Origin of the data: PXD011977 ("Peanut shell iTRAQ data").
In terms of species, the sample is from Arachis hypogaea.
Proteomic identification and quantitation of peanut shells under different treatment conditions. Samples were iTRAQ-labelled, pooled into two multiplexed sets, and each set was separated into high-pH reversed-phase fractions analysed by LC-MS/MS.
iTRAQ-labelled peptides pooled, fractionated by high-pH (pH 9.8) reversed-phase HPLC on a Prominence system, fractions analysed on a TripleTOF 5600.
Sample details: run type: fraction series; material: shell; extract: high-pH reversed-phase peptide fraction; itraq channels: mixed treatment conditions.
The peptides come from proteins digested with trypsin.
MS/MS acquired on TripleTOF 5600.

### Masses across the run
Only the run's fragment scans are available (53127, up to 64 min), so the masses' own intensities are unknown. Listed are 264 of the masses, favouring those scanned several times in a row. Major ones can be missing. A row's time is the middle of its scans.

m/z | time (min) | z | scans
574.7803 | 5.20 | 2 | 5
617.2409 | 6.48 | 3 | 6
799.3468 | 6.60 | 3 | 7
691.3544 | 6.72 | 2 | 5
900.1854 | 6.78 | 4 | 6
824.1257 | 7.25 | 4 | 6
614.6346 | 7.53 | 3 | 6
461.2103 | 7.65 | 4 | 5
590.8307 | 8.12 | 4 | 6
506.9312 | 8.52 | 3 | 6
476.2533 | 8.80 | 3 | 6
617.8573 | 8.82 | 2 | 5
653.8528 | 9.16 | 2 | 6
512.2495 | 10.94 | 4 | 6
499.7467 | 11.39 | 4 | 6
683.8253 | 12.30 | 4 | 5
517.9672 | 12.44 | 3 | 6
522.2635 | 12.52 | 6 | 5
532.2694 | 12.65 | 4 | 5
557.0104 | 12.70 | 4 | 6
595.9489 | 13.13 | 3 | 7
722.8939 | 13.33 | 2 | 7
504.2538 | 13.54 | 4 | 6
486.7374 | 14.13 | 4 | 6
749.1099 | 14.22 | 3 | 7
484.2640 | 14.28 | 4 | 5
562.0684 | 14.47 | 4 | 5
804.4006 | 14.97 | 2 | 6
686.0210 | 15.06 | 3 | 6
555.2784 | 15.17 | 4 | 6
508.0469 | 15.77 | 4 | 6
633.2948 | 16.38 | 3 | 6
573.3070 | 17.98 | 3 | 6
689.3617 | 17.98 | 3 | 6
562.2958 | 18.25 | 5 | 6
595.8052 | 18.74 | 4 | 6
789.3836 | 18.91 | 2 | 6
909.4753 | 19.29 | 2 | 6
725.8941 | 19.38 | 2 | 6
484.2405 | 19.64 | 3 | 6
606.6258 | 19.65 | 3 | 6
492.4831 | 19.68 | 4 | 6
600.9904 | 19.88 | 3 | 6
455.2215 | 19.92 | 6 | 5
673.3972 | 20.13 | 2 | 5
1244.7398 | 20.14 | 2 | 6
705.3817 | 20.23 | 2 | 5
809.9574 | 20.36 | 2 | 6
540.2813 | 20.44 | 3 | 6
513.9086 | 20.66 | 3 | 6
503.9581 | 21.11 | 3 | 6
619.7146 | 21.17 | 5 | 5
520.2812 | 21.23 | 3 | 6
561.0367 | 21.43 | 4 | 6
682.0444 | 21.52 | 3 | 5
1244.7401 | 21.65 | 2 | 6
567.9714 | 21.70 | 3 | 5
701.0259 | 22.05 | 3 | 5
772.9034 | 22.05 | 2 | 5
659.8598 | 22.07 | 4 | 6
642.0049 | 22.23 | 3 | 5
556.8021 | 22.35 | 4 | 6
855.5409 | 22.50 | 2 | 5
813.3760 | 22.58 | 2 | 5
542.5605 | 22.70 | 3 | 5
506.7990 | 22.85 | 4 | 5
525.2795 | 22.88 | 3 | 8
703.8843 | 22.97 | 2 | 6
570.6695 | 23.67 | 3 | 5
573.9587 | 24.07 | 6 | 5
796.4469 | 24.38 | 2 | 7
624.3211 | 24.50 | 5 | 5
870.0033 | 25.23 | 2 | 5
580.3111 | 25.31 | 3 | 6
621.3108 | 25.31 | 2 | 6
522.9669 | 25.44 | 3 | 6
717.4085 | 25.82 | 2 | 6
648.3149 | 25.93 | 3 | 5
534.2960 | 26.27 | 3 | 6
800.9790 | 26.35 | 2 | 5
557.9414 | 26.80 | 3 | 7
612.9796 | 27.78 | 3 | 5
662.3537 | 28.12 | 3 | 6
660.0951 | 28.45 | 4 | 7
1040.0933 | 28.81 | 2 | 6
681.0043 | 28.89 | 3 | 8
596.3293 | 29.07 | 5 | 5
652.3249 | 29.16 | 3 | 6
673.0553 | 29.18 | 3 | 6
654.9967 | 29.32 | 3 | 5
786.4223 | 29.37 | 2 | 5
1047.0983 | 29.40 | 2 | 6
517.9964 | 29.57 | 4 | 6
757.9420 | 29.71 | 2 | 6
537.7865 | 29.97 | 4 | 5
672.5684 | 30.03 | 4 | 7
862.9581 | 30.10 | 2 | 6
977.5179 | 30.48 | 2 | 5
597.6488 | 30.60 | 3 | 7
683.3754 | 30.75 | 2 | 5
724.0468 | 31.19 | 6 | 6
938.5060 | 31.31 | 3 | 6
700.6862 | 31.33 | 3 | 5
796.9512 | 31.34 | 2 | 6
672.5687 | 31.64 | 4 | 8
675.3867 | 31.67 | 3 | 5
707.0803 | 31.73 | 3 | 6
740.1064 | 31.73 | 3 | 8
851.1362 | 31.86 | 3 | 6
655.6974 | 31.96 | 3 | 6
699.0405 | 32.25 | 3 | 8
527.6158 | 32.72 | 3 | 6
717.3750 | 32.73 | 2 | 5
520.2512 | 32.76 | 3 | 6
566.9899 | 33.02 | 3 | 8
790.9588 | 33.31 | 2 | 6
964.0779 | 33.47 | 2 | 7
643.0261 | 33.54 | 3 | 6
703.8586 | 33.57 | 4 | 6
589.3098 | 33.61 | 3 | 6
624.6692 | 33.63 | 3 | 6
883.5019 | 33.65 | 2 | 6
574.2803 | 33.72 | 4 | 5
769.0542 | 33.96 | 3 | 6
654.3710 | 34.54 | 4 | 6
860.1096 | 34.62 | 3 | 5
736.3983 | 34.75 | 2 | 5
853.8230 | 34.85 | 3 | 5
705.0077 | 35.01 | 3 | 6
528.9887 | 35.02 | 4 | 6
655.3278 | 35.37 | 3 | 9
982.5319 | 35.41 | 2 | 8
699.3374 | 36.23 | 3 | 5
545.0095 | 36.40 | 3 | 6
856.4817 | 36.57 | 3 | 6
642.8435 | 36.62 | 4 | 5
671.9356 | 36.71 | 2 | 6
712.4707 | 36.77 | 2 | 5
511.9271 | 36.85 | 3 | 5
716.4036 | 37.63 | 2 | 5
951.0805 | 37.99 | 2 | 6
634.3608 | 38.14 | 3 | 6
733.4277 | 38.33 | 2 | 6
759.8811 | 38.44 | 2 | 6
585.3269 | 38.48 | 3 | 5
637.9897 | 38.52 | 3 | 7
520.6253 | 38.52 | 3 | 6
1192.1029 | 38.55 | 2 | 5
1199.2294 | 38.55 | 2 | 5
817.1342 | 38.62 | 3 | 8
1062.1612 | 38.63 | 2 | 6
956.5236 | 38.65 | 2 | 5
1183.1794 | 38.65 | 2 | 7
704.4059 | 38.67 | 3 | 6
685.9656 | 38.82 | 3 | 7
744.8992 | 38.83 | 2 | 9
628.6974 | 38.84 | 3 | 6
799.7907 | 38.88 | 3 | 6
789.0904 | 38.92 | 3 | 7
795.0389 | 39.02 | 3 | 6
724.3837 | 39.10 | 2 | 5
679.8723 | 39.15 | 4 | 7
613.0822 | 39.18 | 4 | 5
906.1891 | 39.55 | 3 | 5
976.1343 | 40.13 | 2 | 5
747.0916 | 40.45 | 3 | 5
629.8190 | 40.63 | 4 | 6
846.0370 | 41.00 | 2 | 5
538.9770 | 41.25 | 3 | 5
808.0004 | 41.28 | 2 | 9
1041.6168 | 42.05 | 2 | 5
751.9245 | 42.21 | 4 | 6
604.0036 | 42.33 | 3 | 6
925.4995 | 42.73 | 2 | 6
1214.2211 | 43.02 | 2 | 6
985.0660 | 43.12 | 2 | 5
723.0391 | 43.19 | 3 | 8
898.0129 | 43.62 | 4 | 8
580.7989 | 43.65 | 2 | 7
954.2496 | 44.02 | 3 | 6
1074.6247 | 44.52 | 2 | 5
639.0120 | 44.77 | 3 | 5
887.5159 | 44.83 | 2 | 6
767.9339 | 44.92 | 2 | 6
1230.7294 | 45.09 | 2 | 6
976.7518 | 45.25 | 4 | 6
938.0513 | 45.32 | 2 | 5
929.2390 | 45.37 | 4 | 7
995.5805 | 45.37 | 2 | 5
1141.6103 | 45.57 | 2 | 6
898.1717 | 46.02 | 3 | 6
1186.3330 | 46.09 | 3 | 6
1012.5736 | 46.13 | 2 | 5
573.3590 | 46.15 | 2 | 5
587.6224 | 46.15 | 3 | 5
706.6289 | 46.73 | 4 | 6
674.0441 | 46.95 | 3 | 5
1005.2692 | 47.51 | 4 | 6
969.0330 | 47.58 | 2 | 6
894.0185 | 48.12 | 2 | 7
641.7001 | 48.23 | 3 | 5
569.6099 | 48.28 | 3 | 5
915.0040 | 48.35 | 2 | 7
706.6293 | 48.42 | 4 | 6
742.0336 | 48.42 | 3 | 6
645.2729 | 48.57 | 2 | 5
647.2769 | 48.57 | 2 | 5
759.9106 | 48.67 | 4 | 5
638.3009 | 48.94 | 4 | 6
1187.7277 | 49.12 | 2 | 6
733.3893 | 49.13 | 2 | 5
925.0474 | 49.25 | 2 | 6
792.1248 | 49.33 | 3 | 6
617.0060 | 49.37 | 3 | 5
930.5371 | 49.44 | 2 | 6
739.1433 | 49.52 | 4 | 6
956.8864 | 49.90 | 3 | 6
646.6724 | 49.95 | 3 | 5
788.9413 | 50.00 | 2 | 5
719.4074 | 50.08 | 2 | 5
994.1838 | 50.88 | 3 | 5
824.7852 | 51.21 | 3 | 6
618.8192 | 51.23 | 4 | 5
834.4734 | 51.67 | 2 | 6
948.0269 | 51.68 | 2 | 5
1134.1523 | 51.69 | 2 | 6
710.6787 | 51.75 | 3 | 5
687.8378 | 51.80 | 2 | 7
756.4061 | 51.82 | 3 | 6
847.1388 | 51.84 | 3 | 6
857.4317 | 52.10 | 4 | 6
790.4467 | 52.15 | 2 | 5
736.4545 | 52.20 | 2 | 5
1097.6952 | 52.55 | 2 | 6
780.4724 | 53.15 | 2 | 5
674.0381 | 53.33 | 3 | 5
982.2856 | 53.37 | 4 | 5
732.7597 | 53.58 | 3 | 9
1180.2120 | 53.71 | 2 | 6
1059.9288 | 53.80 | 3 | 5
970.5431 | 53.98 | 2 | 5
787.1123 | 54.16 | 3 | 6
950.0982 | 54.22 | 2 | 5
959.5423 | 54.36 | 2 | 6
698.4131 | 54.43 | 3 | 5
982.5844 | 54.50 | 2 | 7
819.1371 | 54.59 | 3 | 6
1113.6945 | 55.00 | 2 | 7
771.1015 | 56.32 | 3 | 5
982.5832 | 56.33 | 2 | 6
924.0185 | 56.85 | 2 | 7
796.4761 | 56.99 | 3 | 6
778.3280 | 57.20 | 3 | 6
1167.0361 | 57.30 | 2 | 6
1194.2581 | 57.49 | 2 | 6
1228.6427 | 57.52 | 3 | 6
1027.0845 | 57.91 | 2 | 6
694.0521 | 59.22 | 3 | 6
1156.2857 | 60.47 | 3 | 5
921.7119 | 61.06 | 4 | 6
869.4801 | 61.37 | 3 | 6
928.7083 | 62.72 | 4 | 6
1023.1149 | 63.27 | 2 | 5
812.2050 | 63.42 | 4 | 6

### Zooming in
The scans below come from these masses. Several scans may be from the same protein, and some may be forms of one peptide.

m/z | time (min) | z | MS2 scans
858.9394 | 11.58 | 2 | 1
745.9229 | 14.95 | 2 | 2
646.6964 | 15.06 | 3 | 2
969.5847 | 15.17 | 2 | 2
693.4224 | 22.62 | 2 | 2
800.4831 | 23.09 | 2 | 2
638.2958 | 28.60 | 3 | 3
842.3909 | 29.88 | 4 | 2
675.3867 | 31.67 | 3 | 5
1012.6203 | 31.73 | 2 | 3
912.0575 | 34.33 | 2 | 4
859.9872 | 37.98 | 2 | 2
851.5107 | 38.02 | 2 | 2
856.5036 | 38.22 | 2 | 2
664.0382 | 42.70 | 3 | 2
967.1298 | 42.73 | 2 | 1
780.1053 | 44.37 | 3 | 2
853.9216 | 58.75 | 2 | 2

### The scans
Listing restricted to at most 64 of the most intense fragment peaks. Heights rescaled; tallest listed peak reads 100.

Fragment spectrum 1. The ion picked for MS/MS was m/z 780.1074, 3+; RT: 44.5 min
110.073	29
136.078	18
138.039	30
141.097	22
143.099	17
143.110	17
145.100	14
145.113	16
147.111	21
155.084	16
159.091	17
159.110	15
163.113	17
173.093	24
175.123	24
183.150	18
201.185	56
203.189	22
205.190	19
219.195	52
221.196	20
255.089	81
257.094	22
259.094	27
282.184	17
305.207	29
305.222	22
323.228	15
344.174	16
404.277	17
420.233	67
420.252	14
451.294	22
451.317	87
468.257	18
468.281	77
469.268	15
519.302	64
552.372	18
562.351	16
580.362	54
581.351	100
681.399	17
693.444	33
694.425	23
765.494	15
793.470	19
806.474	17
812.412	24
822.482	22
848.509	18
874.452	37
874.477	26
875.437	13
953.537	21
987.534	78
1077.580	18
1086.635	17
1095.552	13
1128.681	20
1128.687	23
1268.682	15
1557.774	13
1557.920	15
Top candidate: [iTRAQ8plex]-DVPGSGGLVLSVMELEK[iTRAQ8plex]
Match confidence: almost certain
Annotation: y1 (451.317) | b8 (987.534) | b1 (420.233) | b2 (519.302) | y2 (580.362) | b7 (874.452) | y3 (693.444) | y4 (822.482) | y5 (953.537) | y5-H2O++ (468.257) | y2-H2O (562.351)

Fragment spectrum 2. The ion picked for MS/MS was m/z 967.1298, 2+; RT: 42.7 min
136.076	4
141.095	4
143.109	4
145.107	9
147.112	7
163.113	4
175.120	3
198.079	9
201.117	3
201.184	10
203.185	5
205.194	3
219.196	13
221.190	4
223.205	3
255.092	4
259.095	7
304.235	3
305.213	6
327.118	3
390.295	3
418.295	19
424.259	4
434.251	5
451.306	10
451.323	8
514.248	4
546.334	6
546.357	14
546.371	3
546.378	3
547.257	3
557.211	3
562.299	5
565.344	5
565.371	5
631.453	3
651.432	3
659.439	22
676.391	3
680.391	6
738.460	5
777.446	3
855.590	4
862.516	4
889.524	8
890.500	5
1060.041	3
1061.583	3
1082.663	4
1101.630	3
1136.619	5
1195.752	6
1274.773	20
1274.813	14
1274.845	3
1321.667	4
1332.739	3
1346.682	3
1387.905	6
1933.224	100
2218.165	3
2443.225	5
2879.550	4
Top candidate: [iTRAQ8plex]-LQLPVINISSIK[iTRAQ8plex]
Match confidence: almost certain
Annotation: parent (1933.224) | b3 (659.439) | b1 (418.295) | y9 (1274.813) | b2 (546.357) | y1 (451.323) | tag ion (305.213) | y10 (1387.905) | b8 (1195.752) | y4 (738.460) | a3 (631.453) | y3 (651.432) | a1 (390.295)

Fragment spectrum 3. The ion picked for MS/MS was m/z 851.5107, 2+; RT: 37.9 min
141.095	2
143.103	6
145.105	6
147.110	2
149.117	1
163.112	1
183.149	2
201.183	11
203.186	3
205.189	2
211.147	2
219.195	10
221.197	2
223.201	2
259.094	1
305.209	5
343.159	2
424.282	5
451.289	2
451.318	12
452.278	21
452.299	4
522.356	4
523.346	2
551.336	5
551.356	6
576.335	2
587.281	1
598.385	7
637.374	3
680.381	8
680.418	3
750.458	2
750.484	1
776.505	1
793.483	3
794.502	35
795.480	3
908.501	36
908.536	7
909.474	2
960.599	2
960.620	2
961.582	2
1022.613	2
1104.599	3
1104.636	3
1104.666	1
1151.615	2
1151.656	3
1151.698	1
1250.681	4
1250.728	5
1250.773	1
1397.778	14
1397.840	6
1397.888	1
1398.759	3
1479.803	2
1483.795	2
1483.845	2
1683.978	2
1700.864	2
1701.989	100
Top candidate: [iTRAQ8plex]-FVELDPVFK[iTRAQ8plex]
Match confidence: almost certain
Annotation: b5 (908.501) | y4 (794.502) | b1 (452.278) | y1 (451.318) | b3 (680.381) | y2 (598.385) | b2 (551.356) | a1 (424.282) | y8 (1250.728) | y7 (1151.656) | y3-NH3 (680.418) | b4 (793.483) | b7 (1104.636) | y6 (1022.613) | a2 (523.346) | y7++ (576.335)

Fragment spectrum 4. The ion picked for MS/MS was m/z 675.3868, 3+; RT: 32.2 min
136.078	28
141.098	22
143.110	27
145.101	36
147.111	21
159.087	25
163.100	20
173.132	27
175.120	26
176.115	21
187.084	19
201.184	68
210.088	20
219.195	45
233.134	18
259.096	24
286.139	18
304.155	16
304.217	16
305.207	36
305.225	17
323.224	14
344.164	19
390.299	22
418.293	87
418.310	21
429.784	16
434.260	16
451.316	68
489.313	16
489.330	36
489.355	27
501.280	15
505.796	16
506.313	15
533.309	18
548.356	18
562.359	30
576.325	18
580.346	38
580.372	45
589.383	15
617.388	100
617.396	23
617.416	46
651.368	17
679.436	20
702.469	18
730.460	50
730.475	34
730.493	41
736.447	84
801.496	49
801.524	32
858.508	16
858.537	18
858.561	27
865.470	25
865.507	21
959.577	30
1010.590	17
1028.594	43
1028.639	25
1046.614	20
Top candidate: [iTRAQ8plex]-LAQLAGTSIEGVEK[iTRAQ8plex]
Match confidence: almost certain
Annotation: b1 (418.293) | y4 (736.447) | y1 (451.316) | y2 (580.372) | b8-H2O (1028.594) | b2 (489.330) | b4 (730.475) | b5 (801.524) | y2-H2O (562.359) | b7 (959.577) | b3 (617.396) | a1 (390.299) | y5 (865.507) | y3 (679.436) | b8 (1046.614) | int EGV (286.139) | b6 (858.537) | y7++ (533.309)

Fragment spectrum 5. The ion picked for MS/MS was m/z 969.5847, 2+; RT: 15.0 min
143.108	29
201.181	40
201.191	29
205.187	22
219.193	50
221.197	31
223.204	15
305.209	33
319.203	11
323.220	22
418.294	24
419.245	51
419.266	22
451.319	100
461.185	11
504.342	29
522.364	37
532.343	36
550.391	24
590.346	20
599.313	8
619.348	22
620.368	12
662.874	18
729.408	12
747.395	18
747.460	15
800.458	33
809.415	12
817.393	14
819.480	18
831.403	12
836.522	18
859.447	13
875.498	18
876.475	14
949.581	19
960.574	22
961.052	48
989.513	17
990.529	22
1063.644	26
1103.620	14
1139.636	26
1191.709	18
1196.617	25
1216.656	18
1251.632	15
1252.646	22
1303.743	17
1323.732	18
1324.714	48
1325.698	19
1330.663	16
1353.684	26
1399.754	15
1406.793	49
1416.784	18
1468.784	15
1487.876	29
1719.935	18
Top candidate: [iTRAQ8plex]-NLSQQNLNSLAK[iTRAQ8plex]
Match confidence: almost certain
Annotation: y1 (451.319) | y10 (1406.793) | parent-NH3++ (961.052) | y2 (522.364) | b2 (532.343) | a2 (504.342) | y7 (1063.644) | parent-H2O++ (960.574) | y6 (949.581) | y5-NH3 (819.480) | y8 (1191.709) | b8 (1216.656) | b10 (1416.784) | y5 (836.522) | b5 (875.498) | b6 (989.513) | b10-NH3 (1399.754) | b4-H2O (729.408)

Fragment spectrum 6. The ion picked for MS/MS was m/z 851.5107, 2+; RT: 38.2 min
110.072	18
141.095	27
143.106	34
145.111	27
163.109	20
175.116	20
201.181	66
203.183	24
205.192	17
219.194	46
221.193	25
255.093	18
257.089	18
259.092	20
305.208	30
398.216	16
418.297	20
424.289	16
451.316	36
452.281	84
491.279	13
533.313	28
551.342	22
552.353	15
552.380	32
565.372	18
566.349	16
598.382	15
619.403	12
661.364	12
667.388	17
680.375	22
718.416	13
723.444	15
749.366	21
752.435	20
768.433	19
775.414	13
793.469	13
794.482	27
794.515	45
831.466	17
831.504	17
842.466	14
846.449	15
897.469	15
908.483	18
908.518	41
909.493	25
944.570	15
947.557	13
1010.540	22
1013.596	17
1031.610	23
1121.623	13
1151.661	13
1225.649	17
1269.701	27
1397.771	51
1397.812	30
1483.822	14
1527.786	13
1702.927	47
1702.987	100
The same precursor as scan 3 and at about the same time. Shared peaks include scan 3's b1, b2, b4, b5, y1, y2, y4 and y7.
Top candidate: [iTRAQ8plex]-FVELDPVFK[iTRAQ8plex]
Match confidence: almost certain
Annotation: b1 (452.281) | y4 (794.515) | b5 (908.518) | y1 (451.316) | b2 (551.342) | a1 (424.289) | y2 (598.382) | b4 (793.469) | y7 (1151.661)

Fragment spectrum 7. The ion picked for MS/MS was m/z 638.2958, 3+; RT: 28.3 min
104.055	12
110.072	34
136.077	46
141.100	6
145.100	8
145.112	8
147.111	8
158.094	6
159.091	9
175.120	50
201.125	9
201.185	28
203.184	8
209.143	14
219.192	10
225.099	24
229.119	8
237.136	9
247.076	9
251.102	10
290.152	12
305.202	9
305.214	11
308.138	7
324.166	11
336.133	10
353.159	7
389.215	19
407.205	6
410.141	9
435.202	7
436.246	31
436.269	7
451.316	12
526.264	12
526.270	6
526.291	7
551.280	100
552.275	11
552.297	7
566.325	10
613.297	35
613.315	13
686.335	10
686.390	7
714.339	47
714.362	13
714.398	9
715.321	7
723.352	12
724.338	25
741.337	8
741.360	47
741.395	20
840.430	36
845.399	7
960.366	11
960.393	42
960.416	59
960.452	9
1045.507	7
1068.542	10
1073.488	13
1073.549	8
Top candidate: [iTRAQ8plex]-MDYMDLVQSHVDR
Match confidence: almost certain
Annotation: b2 (551.280) | b5 (960.416) | y1 (175.120) | b3 (714.339) | y6 (741.360) | immonium Y (136.077) | y7 (840.430) | y5 (613.297) | immonium H (110.072) | b1 (436.246) | y6-NH3 (724.338) | int SH (225.099) | y3 (389.215) | b6 (1073.488) | y9-NH3++ (526.264) | y6-H2O (723.352) | immonium M (104.055) | int SHV (324.166) | tag ion (305.214) | a3 (686.335) | y9 (1068.542) | int MD (247.076) | int HV (237.136) | int DL-CO (201.125) | int DL (229.119) | int QSH (353.159) | b4 (845.399) | y1-NH3 (158.094) | y4 (526.270)

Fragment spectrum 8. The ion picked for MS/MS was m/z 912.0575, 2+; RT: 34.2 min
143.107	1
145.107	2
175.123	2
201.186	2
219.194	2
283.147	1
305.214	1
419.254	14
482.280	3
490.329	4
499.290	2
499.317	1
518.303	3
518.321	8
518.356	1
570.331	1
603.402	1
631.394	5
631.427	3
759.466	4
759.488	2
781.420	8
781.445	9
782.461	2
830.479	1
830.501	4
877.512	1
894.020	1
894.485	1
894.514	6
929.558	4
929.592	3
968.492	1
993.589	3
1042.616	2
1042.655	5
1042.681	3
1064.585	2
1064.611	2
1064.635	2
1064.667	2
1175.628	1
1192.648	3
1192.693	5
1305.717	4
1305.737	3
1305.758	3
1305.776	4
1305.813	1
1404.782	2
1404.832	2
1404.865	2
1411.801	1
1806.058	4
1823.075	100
Top candidate: [iTRAQ8plex]-NVLQAVIPNAPNLR
Match confidence: almost certain
Annotation: parent (1823.075) | b1 (419.254) | y7 (781.420) | b2 (518.321) | y8 (894.514) | y11 (1192.693) | b7 (1042.655) | b5 (830.501) | b6 (929.558) | a2 (490.329) | b4 (759.466) | y9 (993.589) | y12 (1305.758) | y4-NH3 (482.280) | y10 (1064.611) | y4 (499.290) | y13 (1404.832) | a3 (603.402) | tag ion (305.214) | y5 (570.331)

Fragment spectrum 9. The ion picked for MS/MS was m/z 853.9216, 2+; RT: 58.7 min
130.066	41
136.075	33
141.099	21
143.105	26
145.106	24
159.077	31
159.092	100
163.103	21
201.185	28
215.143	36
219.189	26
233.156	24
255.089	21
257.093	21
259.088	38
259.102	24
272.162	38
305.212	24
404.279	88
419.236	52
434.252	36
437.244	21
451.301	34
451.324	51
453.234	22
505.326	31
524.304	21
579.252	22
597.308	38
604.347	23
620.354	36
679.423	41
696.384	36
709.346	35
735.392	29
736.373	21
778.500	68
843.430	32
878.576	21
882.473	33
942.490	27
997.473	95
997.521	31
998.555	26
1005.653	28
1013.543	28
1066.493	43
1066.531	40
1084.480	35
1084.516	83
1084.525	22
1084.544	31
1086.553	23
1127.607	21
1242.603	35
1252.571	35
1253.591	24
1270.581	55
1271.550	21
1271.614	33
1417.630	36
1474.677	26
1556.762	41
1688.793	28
Top candidate: [iTRAQ8plex]-VTDDFDSWFGTL
Match confidence: almost certain
Annotation: immonium W (159.092) | b6 (997.473) | b1 (404.279) | b7 (1084.516) | b8 (1270.581) | b7-H2O (1066.493) | y3-H2O (272.162) | b3 (620.354) | y2-H2O (215.143) | b8-H2O (1252.571) | b2 (505.326) | b10 (1474.677) | tag ion (305.212) | y4 (437.244)
Further peaks fit a co-eluting peptide: [iTRAQ8plex]-EYVFVANSDNLGAVVDLK[iTRAQ8plex], charge 3, m/z 854.48; its peaks: y3 (679.423) | b3 (696.384) | y4 (778.500) | b7 (1127.607)

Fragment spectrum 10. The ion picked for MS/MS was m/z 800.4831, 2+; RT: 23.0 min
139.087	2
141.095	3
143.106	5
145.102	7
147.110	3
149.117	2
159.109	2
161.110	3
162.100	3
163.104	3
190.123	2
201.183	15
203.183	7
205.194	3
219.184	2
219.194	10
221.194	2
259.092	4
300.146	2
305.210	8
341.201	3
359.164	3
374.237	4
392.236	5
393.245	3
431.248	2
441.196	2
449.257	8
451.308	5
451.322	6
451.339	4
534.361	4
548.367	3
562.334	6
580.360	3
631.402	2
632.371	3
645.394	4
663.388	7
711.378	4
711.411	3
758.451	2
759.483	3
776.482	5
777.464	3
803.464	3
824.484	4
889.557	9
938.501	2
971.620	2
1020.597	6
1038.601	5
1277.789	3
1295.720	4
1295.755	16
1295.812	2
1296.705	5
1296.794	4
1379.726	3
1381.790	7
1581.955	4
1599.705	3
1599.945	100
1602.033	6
Top candidate: [iTRAQ8plex]-SGITIIMEK[iTRAQ8plex]
Match confidence: almost certain
Annotation: parent (1599.945) | b6 (889.557) | tag ion (305.210) | b2 (449.257) | b4 (663.388) | b7 (1020.597) | y1 (451.322) | y6 (1038.601) | b1 (392.236) | b5 (776.482) | a3 (534.361) | b4-H2O (645.394) | y4 (824.484) | y2 (580.360) | y3 (711.411) | b2-H2O (431.248)

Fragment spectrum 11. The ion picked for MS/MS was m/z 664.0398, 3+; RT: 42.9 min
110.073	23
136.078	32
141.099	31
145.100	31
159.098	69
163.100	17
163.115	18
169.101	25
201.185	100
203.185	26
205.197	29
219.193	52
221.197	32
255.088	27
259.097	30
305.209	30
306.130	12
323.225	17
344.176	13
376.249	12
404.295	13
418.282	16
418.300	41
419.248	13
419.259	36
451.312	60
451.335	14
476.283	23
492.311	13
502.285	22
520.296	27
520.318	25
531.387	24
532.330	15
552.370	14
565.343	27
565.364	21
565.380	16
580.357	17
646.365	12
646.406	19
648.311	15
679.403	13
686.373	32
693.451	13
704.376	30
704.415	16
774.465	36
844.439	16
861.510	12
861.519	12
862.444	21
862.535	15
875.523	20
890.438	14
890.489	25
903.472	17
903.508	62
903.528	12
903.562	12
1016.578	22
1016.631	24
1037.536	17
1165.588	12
Top candidate: [iTRAQ8plex]-NTPSWFQFLNK[iTRAQ8plex]
Match confidence: almost certain
Annotation: y1 (451.312) | b1 (419.259) | b4-H2O (686.373) | tag ion (305.209) | b4 (704.376) | b2 (520.296) | b2-H2O (502.285) | y2 (565.364) | b6 (1037.536) | a2 (492.311) | b7 (1165.588)

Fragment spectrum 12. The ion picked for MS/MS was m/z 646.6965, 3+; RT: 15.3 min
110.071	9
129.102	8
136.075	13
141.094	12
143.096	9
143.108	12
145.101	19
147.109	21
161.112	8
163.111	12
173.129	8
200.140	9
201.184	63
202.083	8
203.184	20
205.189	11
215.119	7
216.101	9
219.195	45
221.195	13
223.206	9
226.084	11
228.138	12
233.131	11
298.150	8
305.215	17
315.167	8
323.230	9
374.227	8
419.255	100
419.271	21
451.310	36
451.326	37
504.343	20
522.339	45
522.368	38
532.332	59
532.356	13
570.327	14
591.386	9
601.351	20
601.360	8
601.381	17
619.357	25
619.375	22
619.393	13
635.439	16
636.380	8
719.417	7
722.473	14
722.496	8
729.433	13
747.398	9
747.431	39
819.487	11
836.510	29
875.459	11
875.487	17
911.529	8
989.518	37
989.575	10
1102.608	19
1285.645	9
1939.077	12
Same neutral mass as scan 5, at another charge and at about the same time. The peaks in common include that scan's b2, b5, b6, y1 and y5.
Top candidate: [iTRAQ8plex]-NLSQQNLNSLAK[iTRAQ8plex]
Match confidence: almost certain
Annotation: b1 (419.255) | b2 (532.332) | b4 (747.431) | y1 (451.326) | b6 (989.518) | y5 (836.510) | b3 (619.375) | a2 (504.343) | b7 (1102.608) | b5 (875.487) | y3 (635.439) | y4 (722.473) | b4-H2O (729.433) | y5-NH3 (819.487) | a3 (591.386) | b3-H2O (601.360) | int LNS (315.167)

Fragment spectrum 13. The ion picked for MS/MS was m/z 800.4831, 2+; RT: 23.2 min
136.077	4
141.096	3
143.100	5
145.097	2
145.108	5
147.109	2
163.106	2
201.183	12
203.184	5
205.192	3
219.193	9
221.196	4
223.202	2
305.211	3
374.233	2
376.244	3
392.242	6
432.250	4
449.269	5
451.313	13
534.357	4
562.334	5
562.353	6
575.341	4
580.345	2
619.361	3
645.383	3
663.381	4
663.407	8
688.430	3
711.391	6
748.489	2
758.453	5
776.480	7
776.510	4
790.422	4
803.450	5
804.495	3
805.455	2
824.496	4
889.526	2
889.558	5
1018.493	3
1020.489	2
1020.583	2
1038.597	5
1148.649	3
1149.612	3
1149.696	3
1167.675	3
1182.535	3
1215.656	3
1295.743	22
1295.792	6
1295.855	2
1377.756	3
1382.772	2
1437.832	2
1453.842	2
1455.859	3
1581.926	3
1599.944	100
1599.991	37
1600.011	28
The same precursor as scan 10 and at about the same time. The peaks in common include scan 10's b1, b2, b5, b6, y1, y4 and y6.
Top candidate: [iTRAQ8plex]-SGITIIMEK[iTRAQ8plex]
Match confidence: almost certain
Annotation: parent (1599.944) | y1 (451.313) | b4 (663.407) | b5 (776.480) | b3 (562.353) | y3 (711.391) | b1 (392.242) | b2 (449.269) | y6 (1038.597) | b6 (889.558) | y4 (824.496) | a3 (534.357) | tag ion (305.211) | b4-H2O (645.383) | a5 (748.489)

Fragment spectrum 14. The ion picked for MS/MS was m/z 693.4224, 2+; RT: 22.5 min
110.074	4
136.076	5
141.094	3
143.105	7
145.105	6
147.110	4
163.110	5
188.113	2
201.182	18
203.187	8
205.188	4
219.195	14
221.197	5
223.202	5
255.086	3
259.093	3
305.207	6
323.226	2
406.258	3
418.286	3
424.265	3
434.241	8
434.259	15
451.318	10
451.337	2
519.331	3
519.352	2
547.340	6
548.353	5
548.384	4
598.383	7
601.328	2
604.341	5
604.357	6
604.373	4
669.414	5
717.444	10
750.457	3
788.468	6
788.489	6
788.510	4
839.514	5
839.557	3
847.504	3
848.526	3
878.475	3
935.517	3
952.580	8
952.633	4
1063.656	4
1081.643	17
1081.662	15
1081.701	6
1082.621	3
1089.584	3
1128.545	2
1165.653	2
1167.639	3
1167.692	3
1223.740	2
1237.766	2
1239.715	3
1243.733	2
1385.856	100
Top candidate: [iTRAQ8plex]-ELGLAFK[iTRAQ8plex]
Match confidence: almost certain
Annotation: parent (1385.856) | b1 (434.259) | y1 (451.318) | b4 (717.444) | y2 (598.383) | b3 (604.357) | b5 (788.489) | b2 (547.340) | y5 (839.514) | y3 (669.414) | a1 (406.258) | a2 (519.352)

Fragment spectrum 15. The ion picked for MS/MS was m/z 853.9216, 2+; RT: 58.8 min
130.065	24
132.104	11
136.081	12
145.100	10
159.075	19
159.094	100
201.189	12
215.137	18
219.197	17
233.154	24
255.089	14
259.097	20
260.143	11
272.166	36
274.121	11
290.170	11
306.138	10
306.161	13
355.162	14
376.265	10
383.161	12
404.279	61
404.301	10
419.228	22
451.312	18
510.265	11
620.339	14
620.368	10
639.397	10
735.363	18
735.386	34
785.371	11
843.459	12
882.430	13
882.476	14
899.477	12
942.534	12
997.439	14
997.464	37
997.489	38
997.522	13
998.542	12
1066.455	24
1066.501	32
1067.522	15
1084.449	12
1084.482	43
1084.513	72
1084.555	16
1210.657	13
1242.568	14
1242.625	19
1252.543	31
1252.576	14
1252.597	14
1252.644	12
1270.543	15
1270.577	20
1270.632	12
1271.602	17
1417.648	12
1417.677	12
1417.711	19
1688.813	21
Same precursor as scan 9 and at about the same time. Shared peaks include scan 9's b1, b6, b7 and b8.
Top candidate: [iTRAQ8plex]-VTDDFDSWFGTL
Match confidence: almost certain
Annotation: immonium W (159.094) | b7 (1084.513) | b1 (404.279) | b6 (997.489) | y3-H2O (272.166) | b4 (735.386) | b7-H2O (1066.501) | y2 (233.154) | y4-H2O (419.228) | b8 (1270.577) | y2-H2O (215.137) | b8-H2O (1252.576) | b9 (1417.648) | y3 (290.170) | y1 (132.104)

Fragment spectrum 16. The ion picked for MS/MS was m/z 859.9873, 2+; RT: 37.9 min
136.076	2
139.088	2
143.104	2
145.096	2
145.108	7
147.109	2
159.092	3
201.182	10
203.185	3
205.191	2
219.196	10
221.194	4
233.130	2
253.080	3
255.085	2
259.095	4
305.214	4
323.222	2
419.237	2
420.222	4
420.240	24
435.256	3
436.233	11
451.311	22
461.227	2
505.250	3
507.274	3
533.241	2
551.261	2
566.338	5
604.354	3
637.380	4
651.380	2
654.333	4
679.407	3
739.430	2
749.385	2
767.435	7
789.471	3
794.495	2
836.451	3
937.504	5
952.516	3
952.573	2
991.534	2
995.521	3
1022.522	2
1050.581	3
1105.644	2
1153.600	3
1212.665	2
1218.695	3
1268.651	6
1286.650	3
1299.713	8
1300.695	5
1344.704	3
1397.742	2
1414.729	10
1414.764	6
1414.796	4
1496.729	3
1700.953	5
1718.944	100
Top candidate: [iTRAQ8plex]-N[Deamidated]SFISWIDK[iTRAQ8plex]
Match confidence: almost certain
Annotation: parent (1718.944) | b1 (420.240) | y1 (451.311) | y8 (1299.713) | b4 (767.435) | b8 (1268.651) | y2 (566.338) | b3 (654.333) | b2 (507.274) | y5 (952.516) | immonium W (159.092) | b5-H2O (836.451) | b7 (1153.600) | b6-H2O (1022.522) | y7 (1212.665)

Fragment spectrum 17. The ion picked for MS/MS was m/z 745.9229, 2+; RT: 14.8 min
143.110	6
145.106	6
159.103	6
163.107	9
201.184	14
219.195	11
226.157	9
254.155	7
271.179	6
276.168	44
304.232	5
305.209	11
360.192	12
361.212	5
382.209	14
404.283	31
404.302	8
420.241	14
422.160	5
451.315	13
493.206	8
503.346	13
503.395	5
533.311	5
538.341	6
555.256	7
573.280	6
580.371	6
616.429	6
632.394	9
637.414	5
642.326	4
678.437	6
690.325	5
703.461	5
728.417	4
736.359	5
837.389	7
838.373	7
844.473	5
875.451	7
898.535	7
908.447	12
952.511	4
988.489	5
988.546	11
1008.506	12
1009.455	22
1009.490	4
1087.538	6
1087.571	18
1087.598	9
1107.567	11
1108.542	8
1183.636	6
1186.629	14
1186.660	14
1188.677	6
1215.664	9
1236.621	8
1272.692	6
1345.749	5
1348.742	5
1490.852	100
Top candidate: [iTRAQ8plex]-VVLSVSNPDTR
Match confidence: almost certain
Annotation: y2 (276.168) | b1 (404.283) | y10 (1087.571) | b2 (503.346) | tag ion (305.209) | b9 (1215.664) | b3 (616.429) | b4 (703.461) | y9 (988.489)

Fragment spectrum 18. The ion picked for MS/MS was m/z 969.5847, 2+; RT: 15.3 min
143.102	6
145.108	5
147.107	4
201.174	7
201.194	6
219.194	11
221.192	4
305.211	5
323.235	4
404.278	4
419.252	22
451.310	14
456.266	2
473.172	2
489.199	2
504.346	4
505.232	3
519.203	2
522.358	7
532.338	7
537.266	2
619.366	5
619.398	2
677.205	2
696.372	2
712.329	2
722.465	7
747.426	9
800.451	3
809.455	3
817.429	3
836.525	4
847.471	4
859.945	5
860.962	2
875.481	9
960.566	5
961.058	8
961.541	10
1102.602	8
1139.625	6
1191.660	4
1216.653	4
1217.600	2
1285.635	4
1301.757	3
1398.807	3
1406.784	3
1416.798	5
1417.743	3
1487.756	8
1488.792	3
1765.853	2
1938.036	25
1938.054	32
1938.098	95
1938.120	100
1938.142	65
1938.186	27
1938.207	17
Same precursor as scan 5 and at about the same time. Shared peaks include scan 5's b2, b5, b8, y1, y2, y5 and y10.
Top candidate: [iTRAQ8plex]-NLSQQNLNSLAK[iTRAQ8plex]
Match confidence: almost certain
Annotation: parent (1938.120) | b1 (419.252) | y1 (451.310) | b4 (747.426) | b5 (875.481) | parent-NH3++ (961.058) | b7 (1102.602) | y2 (522.358) | b2 (532.338) | y4 (722.465) | tag ion (305.211) | b3 (619.366) | parent-H2O++ (960.566) | y5 (836.525) | a2 (504.346) | b8 (1216.653) | y10 (1406.784) | y9-H2O (1301.757)

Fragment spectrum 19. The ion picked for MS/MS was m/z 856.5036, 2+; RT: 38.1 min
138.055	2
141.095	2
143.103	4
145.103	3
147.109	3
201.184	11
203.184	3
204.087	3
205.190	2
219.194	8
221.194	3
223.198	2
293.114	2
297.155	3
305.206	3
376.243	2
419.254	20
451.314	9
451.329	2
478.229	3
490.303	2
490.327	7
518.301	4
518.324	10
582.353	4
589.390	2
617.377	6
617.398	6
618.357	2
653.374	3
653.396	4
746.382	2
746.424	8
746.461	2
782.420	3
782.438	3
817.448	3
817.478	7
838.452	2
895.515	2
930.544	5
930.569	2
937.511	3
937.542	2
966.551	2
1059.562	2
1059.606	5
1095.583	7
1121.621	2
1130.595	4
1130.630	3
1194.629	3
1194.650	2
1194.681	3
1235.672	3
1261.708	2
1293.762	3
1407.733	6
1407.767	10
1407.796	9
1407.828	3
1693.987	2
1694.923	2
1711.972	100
Top candidate: [iTRAQ8plex]-NVVEALEAMK[iTRAQ8plex]
Match confidence: almost certain
Annotation: parent (1711.972) | b1 (419.254) | b2 (518.324) | y1 (451.314) | b4 (746.424) | y7 (1095.583) | a2 (490.327) | b5 (817.478) | b3 (617.398) | b6 (930.544) | b7 (1059.606) | y2 (582.353) | y3 (653.396) | b8 (1130.630) | y8 (1194.681) | y4 (782.438) | y9 (1293.762) | y6 (966.551) | y5 (895.515) | a3 (589.390)

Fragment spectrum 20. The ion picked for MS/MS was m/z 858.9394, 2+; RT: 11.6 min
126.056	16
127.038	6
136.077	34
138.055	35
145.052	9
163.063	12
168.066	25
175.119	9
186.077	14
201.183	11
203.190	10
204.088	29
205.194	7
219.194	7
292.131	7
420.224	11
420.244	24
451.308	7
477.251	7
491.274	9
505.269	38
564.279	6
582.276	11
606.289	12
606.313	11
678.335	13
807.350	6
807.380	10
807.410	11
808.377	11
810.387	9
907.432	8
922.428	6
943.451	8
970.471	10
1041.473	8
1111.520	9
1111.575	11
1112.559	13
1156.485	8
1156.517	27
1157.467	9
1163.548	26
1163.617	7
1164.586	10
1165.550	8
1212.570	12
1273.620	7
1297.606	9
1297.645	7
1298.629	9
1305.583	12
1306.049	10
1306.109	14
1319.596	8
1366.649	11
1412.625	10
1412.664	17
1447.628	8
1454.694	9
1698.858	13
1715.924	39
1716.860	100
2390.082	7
Top candidate: [iTRAQ8plex]-DADGFSTVDSSGVR
Match confidence: highly likely
Annotation: y5 (505.269) | b1 (420.244) | b9 (1212.570) | b3 (606.313) | b2 (491.274) | y11 (1111.520) | y13 (1297.606) | y1 (175.119) | b5 (810.387) | y9 (907.432)

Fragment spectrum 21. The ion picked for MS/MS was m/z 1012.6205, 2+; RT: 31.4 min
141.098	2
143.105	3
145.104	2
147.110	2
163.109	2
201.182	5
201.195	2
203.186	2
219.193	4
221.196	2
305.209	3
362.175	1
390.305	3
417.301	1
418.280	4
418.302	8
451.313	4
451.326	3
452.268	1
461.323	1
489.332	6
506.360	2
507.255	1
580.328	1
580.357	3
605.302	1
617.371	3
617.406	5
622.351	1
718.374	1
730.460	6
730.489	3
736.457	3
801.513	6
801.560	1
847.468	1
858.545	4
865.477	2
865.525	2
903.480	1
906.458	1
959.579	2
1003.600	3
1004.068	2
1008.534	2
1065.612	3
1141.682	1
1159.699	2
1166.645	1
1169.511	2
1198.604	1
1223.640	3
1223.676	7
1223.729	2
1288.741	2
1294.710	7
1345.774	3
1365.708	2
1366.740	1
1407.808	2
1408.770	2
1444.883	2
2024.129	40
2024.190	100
Same neutral mass as scan 4, in a different charge state. Recurring here: that scan's b1, b2, b4, b5, b6, b7, y1 and y4.
Top candidate: [iTRAQ8plex]-LAQLAGTSIEGVEK[iTRAQ8plex]
Match confidence: almost certain
Annotation: parent (2024.190) | b1 (418.302) | y10 (1294.710) | y9 (1223.676) | b5 (801.513) | b2 (489.332) | y1 (451.313) | b6 (858.545) | y2 (580.357) | a1 (390.305) | y7 (1065.612) | b4 (730.489) | parent-H2O++ (1003.600) | b11 (1345.774) | y4 (736.457) | b10 (1288.741) | parent-NH3++ (1004.068) | y5 (865.477) | y11 (1407.808) | b9 (1159.699) | b7 (959.579) | y8 (1166.645) | b9-H2O (1141.682) | y5-H2O (847.468)

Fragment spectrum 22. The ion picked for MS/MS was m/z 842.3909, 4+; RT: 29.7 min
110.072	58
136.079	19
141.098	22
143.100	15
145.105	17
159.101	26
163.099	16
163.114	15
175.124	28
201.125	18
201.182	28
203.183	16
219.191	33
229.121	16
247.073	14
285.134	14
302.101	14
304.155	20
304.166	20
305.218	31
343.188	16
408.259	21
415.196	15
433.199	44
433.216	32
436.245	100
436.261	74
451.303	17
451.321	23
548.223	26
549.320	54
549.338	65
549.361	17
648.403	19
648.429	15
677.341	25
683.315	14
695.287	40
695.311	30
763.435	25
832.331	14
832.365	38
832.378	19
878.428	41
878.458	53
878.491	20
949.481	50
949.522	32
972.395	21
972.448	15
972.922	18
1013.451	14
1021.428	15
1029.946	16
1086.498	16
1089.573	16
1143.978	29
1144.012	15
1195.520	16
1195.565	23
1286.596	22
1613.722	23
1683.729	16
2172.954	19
Top candidate: [iTRAQ8plex]-MLVDDAMDIDNSEGRNPEEVHFDEER
Match confidence: almost certain
Annotation: b1 (436.261) | b2 (549.338) | immonium H (110.072) | b5 (878.458) | b6 (949.481) | y3 (433.199) | y6 (832.365) | y5 (695.311) | y4 (548.223) | b4 (763.435) | y13 (1613.722) | b8 (1195.565) | a1 (408.259) | y2 (304.166) | b3 (648.403) | y18++ (1086.498) | y17++ (1029.946) | y19++ (1144.012) | y3-H2O (415.196) | y17-NH3++ (1021.428) | int DDA (302.101)

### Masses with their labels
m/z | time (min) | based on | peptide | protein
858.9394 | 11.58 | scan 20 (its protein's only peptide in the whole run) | [iTRAQ8plex]-DADGFSTVDSSGVR | Enhancer of mRNA-decapping protein 4 WD40 repeat region domain-containing protein (A0A445ANH3) (rests on one peptide)
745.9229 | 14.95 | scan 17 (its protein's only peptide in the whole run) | [iTRAQ8plex]-VVLSVSNPDTR | ERBB-3 BINDING PROTEIN 1 (A0A445AKL9) (rests on one peptide)
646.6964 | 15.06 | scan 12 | [iTRAQ8plex]-NLSQQNLNSLAK[iTRAQ8plex] | transketolase (A0A445BDQ8)
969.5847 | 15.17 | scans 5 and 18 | [iTRAQ8plex]-NLSQQNLNSLAK[iTRAQ8plex] | transketolase (A0A445BDQ8)
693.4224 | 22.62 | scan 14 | [iTRAQ8plex]-ELGLAFK[iTRAQ8plex] | glycine--tRNA ligase (A0A445AMK7)
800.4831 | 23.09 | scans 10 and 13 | [iTRAQ8plex]-SGITIIMEK[iTRAQ8plex] | Glucose-1-phosphate adenylyltransferase (A0A445E3G2)
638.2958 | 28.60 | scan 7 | [iTRAQ8plex]-MDYMDLVQSHVDR | Glucose-1-phosphate adenylyltransferase (A0A445E3G2)
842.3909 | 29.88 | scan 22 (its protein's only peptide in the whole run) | [iTRAQ8plex]-MLVDDAMDIDNSEGRNPEEVHFDEER | DNA replication licensing factor MCM4 (A0A445E2W4) (rests on one peptide)
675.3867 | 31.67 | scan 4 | [iTRAQ8plex]-LAQLAGTSIEGVEK[iTRAQ8plex] | transketolase (A0A445BDQ8)
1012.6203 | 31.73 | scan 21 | [iTRAQ8plex]-LAQLAGTSIEGVEK[iTRAQ8plex] | transketolase (A0A445BDQ8)
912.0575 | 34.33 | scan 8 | [iTRAQ8plex]-NVLQAVIPNAPNLR | PRISE-like Rossmann-fold domain-containing protein (A0A445D0U4)
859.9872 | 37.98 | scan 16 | [iTRAQ8plex]-N[Deamidated]SFISWIDK[iTRAQ8plex] | PRISE-like Rossmann-fold domain-containing protein (A0A445D0U4)
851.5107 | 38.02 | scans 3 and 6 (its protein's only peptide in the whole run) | [iTRAQ8plex]-FVELDPVFK[iTRAQ8plex] | Carboxypeptidase (A0A444ZEZ9) (rests on one peptide)
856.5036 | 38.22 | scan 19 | [iTRAQ8plex]-NVVEALEAMK[iTRAQ8plex] | glycine--tRNA ligase (A0A445AMK7)
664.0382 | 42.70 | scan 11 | [iTRAQ8plex]-NTPSWFQFLNK[iTRAQ8plex] | Uncharacterized protein (A0A444X945)
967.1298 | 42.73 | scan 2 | [iTRAQ8plex]-LQLPVINISSIK[iTRAQ8plex] | Uncharacterized protein (A0A444X945)
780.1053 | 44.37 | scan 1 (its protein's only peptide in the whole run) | [iTRAQ8plex]-DVPGSGGLVLSVMELEK[iTRAQ8plex] | Uncharacterized protein (A0A445A4Y2) (rests on one peptide)
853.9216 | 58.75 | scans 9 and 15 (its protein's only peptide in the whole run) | [iTRAQ8plex]-VTDDFDSWFGTL | Uncharacterized protein (A0A445A4V0) (rests on one peptide)

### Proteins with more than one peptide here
- Scans 2 and 11: 2 peptides of Uncharacterized protein (Ahy_B10g105865, A0A444X945). These scans cover residues 126-136 and 578-589 of its 1515 residues.
- Scans 4, 5, 12, 18 and 21: 2 peptides of transketolase (Ahy_A09g041769, A0A445BDQ8). These scans cover residues 448-459 and 614-627 of its 754 residues.
- Scans 7, 10 and 13: 2 peptides of Glucose-1-phosphate adenylyltransferase (Ahy_A03g016516, A0A445E3G2). These scans cover residues 216-228 and 498-506 of its 515 residues.
- Scans 8 and 16: 2 peptides of PRISE-like Rossmann-fold domain-containing protein (Ahy_A05g022481, A0A445D0U4). These scans cover residues 158-171 and 407-415 of its 458 residues.
- Scans 14 and 19: 2 peptides of glycine--tRNA ligase (Ahy_B01g051710, A0A445AMK7). These scans cover residues 279-285 and 290-299 of its 682 residues.